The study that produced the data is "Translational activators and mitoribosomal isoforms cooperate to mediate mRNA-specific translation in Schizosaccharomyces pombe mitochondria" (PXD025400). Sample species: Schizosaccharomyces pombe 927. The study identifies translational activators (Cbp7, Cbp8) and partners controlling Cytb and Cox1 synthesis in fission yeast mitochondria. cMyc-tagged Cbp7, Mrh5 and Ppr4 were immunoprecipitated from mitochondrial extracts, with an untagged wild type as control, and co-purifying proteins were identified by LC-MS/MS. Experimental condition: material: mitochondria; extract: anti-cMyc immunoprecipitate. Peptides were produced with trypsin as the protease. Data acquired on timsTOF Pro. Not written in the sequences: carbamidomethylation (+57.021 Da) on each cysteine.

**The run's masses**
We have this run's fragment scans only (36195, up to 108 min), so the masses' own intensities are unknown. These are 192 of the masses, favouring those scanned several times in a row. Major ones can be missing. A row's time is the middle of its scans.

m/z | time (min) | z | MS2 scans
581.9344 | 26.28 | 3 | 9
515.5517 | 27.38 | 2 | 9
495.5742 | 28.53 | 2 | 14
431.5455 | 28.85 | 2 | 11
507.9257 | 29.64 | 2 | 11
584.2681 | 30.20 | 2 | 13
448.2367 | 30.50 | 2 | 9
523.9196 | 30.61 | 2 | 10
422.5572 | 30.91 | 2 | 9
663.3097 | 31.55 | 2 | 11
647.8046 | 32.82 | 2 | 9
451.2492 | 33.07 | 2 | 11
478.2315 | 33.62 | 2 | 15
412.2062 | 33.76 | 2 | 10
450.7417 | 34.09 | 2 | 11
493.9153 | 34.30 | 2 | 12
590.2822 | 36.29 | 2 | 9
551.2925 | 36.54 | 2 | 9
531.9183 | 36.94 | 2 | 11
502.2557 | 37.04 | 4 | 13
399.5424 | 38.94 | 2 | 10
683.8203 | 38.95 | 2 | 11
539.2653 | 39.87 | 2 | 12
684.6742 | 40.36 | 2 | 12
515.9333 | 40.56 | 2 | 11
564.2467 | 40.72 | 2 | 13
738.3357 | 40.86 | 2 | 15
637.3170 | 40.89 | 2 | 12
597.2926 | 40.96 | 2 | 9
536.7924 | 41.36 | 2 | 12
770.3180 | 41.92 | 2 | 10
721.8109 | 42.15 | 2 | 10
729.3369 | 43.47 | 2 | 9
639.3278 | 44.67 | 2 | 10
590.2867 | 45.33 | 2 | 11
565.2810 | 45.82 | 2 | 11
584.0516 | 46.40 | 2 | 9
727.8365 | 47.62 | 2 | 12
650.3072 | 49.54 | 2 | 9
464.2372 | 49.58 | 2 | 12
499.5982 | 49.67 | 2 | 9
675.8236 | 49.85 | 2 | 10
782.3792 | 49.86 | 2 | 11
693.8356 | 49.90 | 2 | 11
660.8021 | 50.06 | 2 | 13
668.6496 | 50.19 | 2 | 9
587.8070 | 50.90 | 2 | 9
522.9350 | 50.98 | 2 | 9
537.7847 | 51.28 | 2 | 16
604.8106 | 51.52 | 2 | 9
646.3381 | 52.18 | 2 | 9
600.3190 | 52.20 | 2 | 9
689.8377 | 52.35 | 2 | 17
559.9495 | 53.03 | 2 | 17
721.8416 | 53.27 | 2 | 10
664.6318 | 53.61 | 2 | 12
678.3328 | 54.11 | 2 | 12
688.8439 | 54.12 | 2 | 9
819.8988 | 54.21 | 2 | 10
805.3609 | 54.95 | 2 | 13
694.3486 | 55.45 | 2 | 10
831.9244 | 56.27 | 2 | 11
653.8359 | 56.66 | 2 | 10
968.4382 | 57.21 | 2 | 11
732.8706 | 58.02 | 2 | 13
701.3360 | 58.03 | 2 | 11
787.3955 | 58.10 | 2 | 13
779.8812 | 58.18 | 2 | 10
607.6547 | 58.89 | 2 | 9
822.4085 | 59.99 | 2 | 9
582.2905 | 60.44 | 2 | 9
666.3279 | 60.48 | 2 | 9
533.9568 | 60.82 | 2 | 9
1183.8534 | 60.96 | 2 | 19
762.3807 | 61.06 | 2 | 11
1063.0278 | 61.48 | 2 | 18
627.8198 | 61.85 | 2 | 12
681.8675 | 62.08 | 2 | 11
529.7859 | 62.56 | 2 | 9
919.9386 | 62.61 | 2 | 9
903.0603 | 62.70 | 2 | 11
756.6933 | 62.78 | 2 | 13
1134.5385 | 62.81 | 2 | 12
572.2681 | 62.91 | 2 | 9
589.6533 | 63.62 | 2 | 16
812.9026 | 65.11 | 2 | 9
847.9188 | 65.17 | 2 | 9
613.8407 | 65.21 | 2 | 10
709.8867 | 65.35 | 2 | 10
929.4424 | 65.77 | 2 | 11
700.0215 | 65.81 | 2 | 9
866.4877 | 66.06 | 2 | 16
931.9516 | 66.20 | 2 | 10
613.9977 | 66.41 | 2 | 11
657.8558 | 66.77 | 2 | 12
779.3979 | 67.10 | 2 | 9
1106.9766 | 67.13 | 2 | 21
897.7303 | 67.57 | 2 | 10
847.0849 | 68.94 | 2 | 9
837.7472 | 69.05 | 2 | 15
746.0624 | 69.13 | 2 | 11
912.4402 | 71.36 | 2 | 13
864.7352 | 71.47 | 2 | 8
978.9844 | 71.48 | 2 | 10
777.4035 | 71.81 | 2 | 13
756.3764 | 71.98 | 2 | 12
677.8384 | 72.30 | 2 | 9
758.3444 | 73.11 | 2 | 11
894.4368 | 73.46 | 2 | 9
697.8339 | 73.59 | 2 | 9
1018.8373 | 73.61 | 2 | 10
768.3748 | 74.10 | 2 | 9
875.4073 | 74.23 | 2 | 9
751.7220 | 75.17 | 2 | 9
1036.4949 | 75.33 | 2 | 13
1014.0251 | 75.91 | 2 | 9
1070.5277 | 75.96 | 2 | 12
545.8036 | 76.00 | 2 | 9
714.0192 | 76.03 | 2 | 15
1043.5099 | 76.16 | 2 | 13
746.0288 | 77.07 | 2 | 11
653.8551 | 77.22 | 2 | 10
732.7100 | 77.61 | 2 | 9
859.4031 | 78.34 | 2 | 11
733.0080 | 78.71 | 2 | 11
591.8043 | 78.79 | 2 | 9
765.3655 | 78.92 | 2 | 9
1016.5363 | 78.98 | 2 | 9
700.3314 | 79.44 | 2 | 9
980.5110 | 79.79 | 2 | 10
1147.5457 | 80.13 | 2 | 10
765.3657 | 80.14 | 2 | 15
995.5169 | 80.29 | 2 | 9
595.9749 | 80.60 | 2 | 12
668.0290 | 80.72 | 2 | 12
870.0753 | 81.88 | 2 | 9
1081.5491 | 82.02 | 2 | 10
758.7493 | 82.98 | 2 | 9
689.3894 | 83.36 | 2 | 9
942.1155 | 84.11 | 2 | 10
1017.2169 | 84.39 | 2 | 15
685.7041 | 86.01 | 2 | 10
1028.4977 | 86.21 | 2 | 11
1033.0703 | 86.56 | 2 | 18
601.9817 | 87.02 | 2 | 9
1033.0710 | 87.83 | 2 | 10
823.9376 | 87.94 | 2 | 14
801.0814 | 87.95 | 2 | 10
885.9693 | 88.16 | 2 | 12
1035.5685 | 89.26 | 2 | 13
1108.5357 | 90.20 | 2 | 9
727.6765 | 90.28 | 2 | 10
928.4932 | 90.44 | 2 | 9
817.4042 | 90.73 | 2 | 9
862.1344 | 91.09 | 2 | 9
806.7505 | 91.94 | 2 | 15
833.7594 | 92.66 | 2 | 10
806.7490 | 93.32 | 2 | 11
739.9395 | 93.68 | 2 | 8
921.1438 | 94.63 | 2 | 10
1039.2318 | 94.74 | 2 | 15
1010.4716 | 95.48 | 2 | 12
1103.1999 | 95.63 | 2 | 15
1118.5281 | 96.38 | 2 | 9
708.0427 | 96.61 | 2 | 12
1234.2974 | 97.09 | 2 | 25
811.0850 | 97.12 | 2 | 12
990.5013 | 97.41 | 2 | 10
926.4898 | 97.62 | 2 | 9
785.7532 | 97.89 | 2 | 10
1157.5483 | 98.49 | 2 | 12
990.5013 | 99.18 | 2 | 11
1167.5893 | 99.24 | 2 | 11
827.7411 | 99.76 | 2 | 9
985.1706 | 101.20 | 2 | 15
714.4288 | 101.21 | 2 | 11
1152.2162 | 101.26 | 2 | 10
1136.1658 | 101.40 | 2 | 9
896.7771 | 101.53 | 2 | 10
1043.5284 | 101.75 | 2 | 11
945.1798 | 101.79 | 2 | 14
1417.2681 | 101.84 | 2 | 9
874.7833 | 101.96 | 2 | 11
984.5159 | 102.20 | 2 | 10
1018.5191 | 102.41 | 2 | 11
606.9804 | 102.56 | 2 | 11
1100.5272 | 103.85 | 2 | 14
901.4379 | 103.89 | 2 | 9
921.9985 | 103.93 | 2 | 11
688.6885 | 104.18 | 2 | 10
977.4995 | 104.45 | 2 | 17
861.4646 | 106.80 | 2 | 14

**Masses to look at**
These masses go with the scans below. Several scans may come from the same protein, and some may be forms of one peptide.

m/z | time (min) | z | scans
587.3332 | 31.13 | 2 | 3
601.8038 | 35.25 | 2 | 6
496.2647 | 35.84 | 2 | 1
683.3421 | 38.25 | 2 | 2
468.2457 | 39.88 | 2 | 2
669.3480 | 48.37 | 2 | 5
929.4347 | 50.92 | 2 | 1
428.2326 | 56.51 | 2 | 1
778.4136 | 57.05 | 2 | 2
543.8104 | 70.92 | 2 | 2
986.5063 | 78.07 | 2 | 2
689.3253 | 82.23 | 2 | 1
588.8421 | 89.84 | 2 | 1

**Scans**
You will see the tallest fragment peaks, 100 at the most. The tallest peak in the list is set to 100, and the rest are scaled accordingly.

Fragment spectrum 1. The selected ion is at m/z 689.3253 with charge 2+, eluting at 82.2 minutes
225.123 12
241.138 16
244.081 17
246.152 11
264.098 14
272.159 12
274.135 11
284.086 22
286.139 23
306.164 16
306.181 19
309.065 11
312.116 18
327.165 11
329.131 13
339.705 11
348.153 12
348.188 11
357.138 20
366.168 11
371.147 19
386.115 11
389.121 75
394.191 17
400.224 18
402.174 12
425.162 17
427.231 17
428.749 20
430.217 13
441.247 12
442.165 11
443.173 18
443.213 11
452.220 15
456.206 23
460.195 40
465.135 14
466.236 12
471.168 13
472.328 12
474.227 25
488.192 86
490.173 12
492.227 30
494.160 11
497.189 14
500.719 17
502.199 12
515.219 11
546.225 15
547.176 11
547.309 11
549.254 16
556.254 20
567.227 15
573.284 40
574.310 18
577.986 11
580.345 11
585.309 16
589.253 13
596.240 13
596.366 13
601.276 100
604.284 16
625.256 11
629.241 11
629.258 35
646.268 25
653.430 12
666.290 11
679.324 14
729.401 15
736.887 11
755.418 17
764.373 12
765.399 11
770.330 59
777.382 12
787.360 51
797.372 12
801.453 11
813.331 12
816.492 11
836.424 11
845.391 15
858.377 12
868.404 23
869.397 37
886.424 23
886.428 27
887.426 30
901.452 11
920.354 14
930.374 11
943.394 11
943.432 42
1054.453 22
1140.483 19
Fragment assignments: 601.276 b5, 488.192 b4, 389.121 b3, 770.330 b6-NH3, 787.360 b6, 943.432 b8, 573.284 y6-H2O, 460.195 a4, 869.397 b7-NH3, 492.227 y5, 474.227 y5-H2O, 286.139 internal-VGE, 868.404 b7-H2O, 886.424 b7, 306.164 y3, 471.168 b4-NH3, 777.382 y7, 441.247 internal-NNVL
Peptide: CNNVLWVGESTV (confidence 99%)

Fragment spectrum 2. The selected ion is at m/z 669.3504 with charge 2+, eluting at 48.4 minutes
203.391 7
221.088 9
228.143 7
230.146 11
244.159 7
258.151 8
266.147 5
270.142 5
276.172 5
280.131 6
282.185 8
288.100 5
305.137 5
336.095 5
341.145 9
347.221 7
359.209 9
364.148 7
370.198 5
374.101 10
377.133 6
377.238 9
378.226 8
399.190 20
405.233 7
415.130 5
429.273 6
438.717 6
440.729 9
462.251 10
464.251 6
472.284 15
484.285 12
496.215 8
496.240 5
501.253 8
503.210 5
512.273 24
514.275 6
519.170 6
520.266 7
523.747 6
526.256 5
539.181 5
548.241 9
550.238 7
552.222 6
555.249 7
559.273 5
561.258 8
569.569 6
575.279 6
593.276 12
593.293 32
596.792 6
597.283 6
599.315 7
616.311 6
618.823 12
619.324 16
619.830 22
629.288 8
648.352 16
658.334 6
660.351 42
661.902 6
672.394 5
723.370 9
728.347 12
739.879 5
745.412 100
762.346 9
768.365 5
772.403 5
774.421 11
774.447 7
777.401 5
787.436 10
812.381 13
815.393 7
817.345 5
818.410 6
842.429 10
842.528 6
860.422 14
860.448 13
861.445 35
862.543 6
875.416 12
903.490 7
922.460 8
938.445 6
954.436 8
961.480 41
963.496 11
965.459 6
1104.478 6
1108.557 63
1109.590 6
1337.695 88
Fragment assignments: 745.412 y7, 1337.695 p, 1108.557 y10, 660.351 p-H2O++, 961.480 y9, 593.293 b5, 512.273 internal-PSVDI, 619.830 y11++ 2nd isotope, 399.190 internal-DPSV, 648.352 y6, 619.324 y11++ isotope, 860.448 y8, 618.823 y11++, 230.146 b2, 462.251 y4, 842.429 y8-H2O, 359.209 b3-H2O, 364.148 internal-FTD, 575.279 b5-H2O, 496.240 b9++
Peptide: TKFTDPSVDISK (confidence 99%)

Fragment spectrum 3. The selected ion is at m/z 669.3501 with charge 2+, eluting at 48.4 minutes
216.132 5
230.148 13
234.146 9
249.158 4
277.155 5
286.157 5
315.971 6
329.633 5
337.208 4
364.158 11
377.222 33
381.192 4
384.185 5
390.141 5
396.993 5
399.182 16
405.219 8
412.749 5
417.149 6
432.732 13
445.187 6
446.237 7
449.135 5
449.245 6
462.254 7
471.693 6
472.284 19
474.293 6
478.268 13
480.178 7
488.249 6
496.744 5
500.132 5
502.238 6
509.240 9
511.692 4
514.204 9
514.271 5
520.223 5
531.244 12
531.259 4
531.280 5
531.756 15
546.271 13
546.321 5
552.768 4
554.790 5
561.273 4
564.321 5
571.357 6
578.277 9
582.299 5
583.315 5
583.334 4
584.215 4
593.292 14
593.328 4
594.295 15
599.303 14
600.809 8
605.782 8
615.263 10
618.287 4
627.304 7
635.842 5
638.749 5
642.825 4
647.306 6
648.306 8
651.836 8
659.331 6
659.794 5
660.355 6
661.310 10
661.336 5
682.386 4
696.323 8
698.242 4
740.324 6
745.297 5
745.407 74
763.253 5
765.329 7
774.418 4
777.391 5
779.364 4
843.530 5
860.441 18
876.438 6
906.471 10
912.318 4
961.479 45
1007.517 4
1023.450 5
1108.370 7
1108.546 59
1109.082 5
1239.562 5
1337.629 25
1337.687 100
Same precursor as scan 2 and at about the same time. Shared peaks include scan 2's b2, b5, y4, y7, y8, y9 and y10.
Fragment assignments: 1337.687 p, 745.407 y7, 1108.546 y10, 961.479 y9, 377.222 b3, 860.441 y8, 593.292 b5, 599.303 internal-PSVDIS, 546.271 y10-NH3++, 478.268 b4, 230.148 b2, 234.146 y2, 462.254 y4, 876.438 b8, 660.355 p-H2O++, 216.132 y2-H2O, 554.790 y10++, 777.391 b7
Peptide: TKFTDPSVDISK (confidence 99%)

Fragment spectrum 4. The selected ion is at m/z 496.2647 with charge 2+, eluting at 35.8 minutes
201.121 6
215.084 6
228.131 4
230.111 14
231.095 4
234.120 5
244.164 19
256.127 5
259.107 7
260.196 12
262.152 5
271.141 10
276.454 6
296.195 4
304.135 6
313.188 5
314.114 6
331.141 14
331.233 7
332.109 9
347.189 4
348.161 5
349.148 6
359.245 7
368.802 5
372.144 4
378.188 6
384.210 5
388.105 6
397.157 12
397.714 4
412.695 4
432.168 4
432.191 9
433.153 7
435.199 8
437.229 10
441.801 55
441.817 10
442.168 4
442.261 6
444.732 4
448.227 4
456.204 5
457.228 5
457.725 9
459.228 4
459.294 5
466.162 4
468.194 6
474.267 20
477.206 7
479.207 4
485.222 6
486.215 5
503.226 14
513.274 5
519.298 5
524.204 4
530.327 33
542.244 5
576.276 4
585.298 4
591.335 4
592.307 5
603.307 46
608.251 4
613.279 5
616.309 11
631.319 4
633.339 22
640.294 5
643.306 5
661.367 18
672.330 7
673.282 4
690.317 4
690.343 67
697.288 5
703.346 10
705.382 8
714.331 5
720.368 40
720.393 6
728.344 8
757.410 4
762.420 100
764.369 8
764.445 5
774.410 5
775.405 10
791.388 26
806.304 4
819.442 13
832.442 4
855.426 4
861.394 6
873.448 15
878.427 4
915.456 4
Fragment assignments: 762.420 y7, 530.327 y5, 661.367 y6, 873.448 y8-NH3, 331.141 internal-MAQ, 230.111 b2, 260.196 y2, 437.229 y8-NH3++, 271.141 internal-AQA, 432.191 internal-QTMA, 331.233 y3, 442.261 y4-NH3, 313.188 internal-QAI, 459.294 y4
Peptide: TQTMAQAIK (confidence 99%)

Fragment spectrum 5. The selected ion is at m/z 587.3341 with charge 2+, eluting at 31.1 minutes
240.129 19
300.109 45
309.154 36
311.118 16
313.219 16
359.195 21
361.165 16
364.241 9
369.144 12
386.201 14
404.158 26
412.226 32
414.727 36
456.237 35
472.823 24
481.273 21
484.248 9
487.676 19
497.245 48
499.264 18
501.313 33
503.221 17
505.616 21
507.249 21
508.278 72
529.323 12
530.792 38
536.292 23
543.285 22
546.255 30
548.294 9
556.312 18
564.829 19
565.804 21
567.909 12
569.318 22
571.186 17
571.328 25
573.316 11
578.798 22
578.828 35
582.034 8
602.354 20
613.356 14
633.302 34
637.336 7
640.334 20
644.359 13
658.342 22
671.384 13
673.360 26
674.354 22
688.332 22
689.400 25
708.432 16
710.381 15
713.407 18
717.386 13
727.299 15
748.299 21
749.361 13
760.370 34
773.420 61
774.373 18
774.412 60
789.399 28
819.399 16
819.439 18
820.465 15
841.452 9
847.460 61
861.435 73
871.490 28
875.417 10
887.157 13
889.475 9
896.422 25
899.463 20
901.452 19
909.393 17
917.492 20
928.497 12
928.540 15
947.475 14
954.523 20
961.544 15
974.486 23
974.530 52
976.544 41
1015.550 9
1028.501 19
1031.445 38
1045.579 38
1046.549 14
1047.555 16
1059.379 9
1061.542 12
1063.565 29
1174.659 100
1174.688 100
Fragment assignments: 861.435 y8, 774.412 y7, 974.530 y9, 1045.579 y10, 578.828 p-NH3++, 501.313 y4, 871.490 b9, 673.360 b7, 571.328 y5-NH3, 359.195 y6++, 313.219 b3, 717.386 y6
Peptide: KALSGESVVQR (confidence 99%)

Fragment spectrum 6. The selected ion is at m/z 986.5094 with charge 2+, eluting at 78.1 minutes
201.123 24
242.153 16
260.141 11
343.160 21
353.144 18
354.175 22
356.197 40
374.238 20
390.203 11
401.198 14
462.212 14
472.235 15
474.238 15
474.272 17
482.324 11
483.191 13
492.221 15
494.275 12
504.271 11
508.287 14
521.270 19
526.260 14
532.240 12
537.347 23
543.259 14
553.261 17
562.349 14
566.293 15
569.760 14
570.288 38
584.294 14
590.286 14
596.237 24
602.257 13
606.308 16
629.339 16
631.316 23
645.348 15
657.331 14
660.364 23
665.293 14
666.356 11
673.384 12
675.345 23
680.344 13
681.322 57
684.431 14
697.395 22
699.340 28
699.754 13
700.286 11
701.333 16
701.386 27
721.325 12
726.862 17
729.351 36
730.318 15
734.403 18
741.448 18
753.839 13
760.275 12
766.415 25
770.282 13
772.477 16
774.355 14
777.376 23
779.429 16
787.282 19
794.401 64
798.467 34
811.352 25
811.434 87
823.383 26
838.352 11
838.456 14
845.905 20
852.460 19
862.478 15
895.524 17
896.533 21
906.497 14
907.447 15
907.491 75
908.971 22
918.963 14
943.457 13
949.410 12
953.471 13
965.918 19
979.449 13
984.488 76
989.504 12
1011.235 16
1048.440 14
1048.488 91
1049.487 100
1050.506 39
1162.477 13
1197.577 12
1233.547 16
Fragment assignments: 1049.487 y8 isotope, 1048.488 y8, 811.434 b7, 907.491 b8-NH3, 794.401 b7-NH3, 681.322 b6-NH3, 356.197 b3, 823.383 y6, 242.153 b2, 566.293 b5-H2O, 584.294 b5, 906.497 b8-H2O, 680.344 b6-H2O
Peptide: LQNLDNLLPQQM[Oxidation]SWQK (confidence 90%)

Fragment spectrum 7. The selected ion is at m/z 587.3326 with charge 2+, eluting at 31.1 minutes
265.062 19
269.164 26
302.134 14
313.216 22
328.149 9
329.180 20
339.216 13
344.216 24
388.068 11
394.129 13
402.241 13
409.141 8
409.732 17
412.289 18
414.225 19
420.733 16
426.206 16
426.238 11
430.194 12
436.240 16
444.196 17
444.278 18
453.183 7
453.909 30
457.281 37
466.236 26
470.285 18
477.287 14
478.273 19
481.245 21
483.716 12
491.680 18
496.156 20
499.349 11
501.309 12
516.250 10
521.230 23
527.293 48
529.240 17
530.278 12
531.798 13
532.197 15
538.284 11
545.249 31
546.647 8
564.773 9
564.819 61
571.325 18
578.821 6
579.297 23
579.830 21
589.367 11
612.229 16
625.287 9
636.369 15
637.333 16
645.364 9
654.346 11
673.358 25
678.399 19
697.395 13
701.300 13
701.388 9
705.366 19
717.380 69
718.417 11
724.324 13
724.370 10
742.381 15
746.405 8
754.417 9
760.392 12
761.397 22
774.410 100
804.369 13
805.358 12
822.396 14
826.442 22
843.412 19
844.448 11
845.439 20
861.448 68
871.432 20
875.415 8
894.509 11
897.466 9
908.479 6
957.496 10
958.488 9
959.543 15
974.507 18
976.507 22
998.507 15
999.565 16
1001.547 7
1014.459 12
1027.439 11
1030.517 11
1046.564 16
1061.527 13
Same precursor as scan 5 and at about the same time. Recurring here: that scan's b3, b7, y4, y6, y7, y8 and y9.
Fragment assignments: 774.410 y7, 717.380 y6, 861.448 y8, 457.281 b5, 673.358 b7, 313.216 b3, 329.180 internal-ALSG, 843.412 y8-H2O, 571.325 y5-NH3, 974.507 y9, 999.565 b10, 436.240 b9++, 402.241 y3, 501.309 y4, 957.496 y9-NH3, 754.417 b8-H2O, 578.821 p-NH3++
Peptide: KALSGESVVQR (confidence 99%)

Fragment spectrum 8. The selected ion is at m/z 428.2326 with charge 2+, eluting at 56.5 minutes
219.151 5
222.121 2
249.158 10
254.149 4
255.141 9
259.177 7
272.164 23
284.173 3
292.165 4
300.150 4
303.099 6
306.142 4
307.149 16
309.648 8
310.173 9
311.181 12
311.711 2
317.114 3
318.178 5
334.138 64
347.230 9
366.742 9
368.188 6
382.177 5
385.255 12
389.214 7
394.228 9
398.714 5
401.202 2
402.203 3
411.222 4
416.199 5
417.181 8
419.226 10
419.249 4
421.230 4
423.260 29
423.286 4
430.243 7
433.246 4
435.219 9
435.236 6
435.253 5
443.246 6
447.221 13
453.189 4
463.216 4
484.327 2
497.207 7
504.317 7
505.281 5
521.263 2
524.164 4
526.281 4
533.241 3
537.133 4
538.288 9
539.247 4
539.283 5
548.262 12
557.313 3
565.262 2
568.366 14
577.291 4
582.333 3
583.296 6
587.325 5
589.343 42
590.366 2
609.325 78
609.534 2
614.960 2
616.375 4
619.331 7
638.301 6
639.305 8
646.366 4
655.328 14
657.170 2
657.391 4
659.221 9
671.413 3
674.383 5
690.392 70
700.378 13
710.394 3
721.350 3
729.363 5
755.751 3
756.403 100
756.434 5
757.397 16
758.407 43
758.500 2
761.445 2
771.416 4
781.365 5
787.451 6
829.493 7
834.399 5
Fragment assignments: 756.403 y6, 609.325 y5, 334.138 internal-FAD, 423.260 y3, 447.221 internal-FADL, 419.226 p-H2O++, 310.173 y2, 538.288 y4, 318.178 b3, 219.151 a2, 292.165 y2-H2O, 463.216 internal-ADLY, 521.263 y4-NH3
Peptide: VFADLYK (confidence 99%)

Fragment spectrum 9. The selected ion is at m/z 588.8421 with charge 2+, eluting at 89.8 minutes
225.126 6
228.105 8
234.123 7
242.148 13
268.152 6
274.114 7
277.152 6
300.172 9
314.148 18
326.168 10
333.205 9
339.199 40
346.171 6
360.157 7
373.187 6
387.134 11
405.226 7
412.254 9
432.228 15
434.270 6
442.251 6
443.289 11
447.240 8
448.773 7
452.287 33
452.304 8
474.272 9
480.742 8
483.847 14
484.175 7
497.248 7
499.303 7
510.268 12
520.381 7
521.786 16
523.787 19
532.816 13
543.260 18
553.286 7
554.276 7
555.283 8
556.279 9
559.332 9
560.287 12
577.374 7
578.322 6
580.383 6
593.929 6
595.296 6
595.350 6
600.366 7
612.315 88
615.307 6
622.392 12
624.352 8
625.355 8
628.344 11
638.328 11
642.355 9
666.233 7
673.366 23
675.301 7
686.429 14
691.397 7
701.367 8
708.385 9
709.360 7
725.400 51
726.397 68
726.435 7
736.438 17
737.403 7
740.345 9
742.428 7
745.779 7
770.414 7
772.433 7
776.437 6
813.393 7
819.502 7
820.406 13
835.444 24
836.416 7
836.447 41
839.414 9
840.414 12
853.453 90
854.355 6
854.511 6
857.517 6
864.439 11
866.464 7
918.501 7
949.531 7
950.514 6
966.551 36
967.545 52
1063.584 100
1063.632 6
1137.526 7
Fragment assignments: 1063.584 y9, 853.453 y7, 612.315 y5, 725.400 y6, 966.551 y8, 452.287 b4, 523.787 y9-NH3++, 736.438 b7, 622.392 b6, 412.254 internal-IQLG, 708.385 y6-NH3, 555.283 y4, 949.531 y8-NH3, 836.416 y7-NH3, 866.464 b8-NH3, 595.296 y5-NH3, 434.270 b4-H2O, 277.152 y2-NH3
Peptide: LPIQLGNFFK (confidence 99%)

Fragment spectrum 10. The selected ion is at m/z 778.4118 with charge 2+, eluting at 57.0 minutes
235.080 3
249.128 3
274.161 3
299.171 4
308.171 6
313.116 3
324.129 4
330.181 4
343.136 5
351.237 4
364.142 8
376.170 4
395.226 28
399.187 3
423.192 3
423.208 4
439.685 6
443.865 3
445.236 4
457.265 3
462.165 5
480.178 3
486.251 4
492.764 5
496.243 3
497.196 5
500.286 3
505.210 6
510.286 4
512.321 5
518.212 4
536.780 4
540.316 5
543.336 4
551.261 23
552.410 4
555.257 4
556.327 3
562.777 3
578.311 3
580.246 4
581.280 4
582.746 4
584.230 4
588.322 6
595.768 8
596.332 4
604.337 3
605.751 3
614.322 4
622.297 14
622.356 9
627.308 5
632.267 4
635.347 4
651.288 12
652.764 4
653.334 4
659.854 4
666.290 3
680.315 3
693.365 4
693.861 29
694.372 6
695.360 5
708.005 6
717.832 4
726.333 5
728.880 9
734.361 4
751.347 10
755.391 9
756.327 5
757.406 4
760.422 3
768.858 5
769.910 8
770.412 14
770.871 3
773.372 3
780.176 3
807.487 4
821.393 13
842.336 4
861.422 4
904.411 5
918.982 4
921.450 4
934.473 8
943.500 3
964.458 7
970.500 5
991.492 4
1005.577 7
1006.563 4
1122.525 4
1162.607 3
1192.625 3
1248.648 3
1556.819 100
Fragment assignments: 395.226 y3, 551.261 b5, 622.297 b6, 770.412 p-NH3++ isotope, 821.393 b8, 728.880 y14++, 622.356 y6, 934.473 b9, 769.910 p-NH3++, 1005.577 y10, 308.171 b3, 991.492 b10, 693.365 y13++, 324.129 internal-AHD, 604.337 y6-H2O, 496.243 b10++, 423.192 b4, 1248.648 y12
Peptide: VAHDQAQALGAVFTK (confidence 99%)

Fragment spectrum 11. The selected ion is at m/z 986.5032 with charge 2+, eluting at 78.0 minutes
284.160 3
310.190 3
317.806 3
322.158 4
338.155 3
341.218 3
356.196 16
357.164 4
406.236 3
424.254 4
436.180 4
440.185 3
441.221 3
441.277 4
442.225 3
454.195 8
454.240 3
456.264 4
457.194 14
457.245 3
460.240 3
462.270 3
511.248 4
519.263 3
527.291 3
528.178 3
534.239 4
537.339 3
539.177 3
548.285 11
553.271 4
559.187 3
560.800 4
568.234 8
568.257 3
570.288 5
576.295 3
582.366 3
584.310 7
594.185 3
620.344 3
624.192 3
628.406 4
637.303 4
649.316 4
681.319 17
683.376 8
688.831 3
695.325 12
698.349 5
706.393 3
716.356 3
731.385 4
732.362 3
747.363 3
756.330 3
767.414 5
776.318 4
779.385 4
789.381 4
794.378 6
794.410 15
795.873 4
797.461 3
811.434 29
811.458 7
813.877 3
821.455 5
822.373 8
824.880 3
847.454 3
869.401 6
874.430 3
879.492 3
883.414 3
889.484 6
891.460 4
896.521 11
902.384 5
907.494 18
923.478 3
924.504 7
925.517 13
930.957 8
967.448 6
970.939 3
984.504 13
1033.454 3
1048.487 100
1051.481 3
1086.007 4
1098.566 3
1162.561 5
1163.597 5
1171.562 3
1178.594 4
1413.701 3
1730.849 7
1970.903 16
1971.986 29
Same precursor as scan 6 and at about the same time. Shared peaks include that scan's b3, b7 and y8.
Fragment assignments: 1048.487 y8, 811.434 b7, 907.494 b8-NH3, 681.319 b6-NH3, 356.196 b3, 794.410 b7-NH3, 695.325 y5, 896.521 a8, 548.285 y4, 924.504 b8, 584.310 b5, 1730.849 y14, 698.349 b6, 341.218 internal-NLL
Peptide: LQNLDNLLPQQM[Oxidation]SWQK (confidence 99%)

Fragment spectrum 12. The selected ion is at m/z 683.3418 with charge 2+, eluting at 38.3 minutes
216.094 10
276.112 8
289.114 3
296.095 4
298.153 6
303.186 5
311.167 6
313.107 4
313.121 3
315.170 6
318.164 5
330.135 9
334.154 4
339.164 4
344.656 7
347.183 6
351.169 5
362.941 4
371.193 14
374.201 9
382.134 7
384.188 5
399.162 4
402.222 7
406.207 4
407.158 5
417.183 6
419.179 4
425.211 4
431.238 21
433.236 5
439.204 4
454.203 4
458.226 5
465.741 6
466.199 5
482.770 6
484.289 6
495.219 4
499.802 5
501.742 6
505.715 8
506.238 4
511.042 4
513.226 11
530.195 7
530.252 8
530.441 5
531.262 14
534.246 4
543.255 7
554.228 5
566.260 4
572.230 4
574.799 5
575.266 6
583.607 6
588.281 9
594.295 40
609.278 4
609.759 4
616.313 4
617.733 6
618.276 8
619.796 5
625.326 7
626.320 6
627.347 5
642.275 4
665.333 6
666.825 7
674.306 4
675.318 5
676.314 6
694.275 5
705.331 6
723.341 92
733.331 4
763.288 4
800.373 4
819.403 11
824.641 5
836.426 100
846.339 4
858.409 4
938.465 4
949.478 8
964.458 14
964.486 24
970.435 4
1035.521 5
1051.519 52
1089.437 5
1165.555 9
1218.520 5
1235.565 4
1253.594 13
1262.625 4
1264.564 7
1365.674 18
Fragment assignments: 836.426 y6, 723.341 y5, 1051.519 y8, 594.295 y4, 964.486 y7, 431.238 y3, 1365.674 p, 371.193 internal-QLE, 513.226 b5-NH3, 819.403 y6-NH3, 1165.555 y9, 618.276 y10-NH3++, 530.252 b5, 625.326 b6-H2O, 315.170 b3, 626.320 b6-NH3, 705.331 y5-H2O, 384.188 b4-H2O, 458.226 internal-SQLE, 1235.565 y10-NH3, 289.114 internal-SNS
Peptide: ISNSQLEYQQR (confidence 99%)

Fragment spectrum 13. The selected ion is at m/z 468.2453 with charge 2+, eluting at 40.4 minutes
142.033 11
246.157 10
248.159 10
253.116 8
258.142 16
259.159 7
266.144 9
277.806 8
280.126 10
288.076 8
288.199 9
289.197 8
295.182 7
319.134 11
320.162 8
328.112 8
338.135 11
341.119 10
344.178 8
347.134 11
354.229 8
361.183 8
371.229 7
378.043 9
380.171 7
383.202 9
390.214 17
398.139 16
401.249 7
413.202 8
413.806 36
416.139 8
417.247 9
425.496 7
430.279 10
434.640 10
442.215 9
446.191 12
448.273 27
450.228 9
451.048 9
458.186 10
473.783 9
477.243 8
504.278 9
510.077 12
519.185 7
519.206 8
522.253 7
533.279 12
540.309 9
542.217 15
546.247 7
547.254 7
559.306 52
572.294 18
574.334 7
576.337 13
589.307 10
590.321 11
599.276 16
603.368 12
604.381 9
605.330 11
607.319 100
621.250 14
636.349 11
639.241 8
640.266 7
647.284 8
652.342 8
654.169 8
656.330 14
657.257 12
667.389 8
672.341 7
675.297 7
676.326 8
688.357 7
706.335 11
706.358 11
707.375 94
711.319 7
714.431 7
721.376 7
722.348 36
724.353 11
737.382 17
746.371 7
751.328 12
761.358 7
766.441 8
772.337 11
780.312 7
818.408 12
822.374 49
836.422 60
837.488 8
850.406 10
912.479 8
Fragment assignments: 707.375 y6, 836.422 y7, 559.306 y5-NH3, 448.273 y4, 576.337 y5, 818.408 y7-H2O, 248.159 y2
Peptide: VEMQSLTK (confidence 99%)

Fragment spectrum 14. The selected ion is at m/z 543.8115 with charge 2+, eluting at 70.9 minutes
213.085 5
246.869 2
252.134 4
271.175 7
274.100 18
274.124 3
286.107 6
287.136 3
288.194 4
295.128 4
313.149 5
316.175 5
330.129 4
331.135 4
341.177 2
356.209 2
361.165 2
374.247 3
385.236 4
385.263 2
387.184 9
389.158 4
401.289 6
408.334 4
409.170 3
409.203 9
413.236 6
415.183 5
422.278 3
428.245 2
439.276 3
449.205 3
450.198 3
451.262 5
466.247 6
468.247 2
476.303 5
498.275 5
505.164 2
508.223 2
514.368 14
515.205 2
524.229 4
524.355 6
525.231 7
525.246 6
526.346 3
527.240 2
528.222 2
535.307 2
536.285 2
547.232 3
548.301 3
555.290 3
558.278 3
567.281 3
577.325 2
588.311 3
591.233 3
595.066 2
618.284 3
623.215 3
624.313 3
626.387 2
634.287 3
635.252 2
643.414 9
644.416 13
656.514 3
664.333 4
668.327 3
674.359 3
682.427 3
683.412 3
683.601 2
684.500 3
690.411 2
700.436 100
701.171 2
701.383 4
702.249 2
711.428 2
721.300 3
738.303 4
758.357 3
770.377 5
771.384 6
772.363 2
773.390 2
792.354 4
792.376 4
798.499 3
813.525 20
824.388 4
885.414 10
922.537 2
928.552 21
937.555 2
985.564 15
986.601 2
Fragment assignments: 700.436 y6, 928.552 y8, 813.525 y7, 274.100 b3, 985.564 y9, 514.368 y4, 387.184 b4, 643.414 y5, 271.175 y2-NH3, 401.289 y3, 415.183 internal-DLGE, 682.427 y6-H2O, 668.327 b7-H2O, 683.412 y6-NH3, 535.307 p-NH3++, 626.387 y5-NH3
Peptide: TGDLGEILIR (confidence 99%)

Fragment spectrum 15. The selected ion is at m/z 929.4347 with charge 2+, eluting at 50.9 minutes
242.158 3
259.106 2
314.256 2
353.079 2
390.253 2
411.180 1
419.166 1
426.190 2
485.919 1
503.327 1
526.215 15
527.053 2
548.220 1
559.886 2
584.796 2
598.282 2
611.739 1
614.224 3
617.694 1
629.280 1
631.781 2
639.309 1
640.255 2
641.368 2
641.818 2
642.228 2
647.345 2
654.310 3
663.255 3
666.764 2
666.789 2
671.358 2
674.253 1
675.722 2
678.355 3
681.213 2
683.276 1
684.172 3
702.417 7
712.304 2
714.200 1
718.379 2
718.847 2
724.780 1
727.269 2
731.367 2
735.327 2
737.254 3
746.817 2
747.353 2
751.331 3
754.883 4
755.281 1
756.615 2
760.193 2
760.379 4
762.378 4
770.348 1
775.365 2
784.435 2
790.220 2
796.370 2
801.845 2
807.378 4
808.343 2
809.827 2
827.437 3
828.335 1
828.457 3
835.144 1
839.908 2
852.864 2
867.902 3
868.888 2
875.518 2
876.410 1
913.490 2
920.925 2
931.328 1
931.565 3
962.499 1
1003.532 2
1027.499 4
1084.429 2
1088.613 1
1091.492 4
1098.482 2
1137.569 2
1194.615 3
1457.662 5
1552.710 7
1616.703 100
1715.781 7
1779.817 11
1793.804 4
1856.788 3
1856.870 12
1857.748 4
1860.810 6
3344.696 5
Fragment assignments: no assignments
Peptide: no confident match

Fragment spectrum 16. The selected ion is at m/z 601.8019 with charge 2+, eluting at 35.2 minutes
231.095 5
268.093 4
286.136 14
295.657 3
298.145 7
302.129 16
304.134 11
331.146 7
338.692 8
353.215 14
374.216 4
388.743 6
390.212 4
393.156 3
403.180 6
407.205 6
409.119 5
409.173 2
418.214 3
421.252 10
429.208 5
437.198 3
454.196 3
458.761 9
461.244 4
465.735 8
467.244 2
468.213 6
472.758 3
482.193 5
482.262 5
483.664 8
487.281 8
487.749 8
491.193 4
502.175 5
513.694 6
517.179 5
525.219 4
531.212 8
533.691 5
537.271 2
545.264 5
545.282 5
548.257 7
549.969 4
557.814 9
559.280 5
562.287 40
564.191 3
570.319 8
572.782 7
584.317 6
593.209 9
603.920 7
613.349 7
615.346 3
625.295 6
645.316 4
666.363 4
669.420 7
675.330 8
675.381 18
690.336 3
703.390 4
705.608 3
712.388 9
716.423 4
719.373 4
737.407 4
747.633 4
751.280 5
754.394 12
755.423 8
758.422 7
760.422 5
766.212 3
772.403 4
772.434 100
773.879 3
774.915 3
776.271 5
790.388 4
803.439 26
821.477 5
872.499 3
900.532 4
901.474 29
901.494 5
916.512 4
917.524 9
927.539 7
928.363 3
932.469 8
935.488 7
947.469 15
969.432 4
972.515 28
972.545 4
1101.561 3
Fragment assignments: 772.434 y7, 562.287 y5, 901.474 y8, 972.515 y9, 675.381 y6, 302.129 b3, 545.264 y5-NH3, 231.095 b2, 461.244 y4, 1101.561 y10
Peptide: TEAEPLTTGQR (confidence 99%)

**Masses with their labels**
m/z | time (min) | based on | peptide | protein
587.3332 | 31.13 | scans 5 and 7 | KALSGESVVQR | rsm25
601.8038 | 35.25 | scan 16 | TEAEPLTTGQR | SPBC83.13
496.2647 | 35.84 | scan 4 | TQTMAQAIK | SPBC83.13
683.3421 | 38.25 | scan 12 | ISNSQLEYQQR | pep12
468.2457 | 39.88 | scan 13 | VEMQSLTK | SPBC83.13
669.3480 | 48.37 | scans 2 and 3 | TKFTDPSVDISK | rsm25
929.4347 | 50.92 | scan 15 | no label | -
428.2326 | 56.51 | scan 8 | VFADLYK | SPBC83.13
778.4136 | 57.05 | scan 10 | VAHDQAQALGAVFTK | rsm25
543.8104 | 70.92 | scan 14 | TGDLGEILIR | smf1
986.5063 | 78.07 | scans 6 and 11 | LQNLDNLLPQQM[Oxidation]SWQK | mrpl25
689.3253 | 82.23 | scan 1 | CNNVLWVGESTV | smf1
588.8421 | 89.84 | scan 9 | LPIQLGNFFK | mrpl25

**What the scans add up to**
- Scans 1 and 14: 2 peptides of Small nuclear ribonucleoprotein F (smf1, O59734). These scans cover residues 57-78 of its 78 residues.
- Scans 2, 3, 5, 7 and 10: 3 peptides of Small ribosomal subunit protein mS23 (rsm25, O42911). These scans cover residues 116-126, 162-176 and 206-217 of its 220 residues.
- Scans 4, 8, 13 and 16: 4 peptides of Uncharacterized mitochondrial carrier C83.13 (SPBC83.13, P78763). These scans cover residues 44-52, 149-155, 198-208 and 230-237 of its 293 residues.
- Scans 6, 9 and 11: 2 peptides of Large ribosomal subunit protein mL59 (mrpl25, Q9UUJ5). These scans cover residues 12-21 and 71-86 of its 145 residues.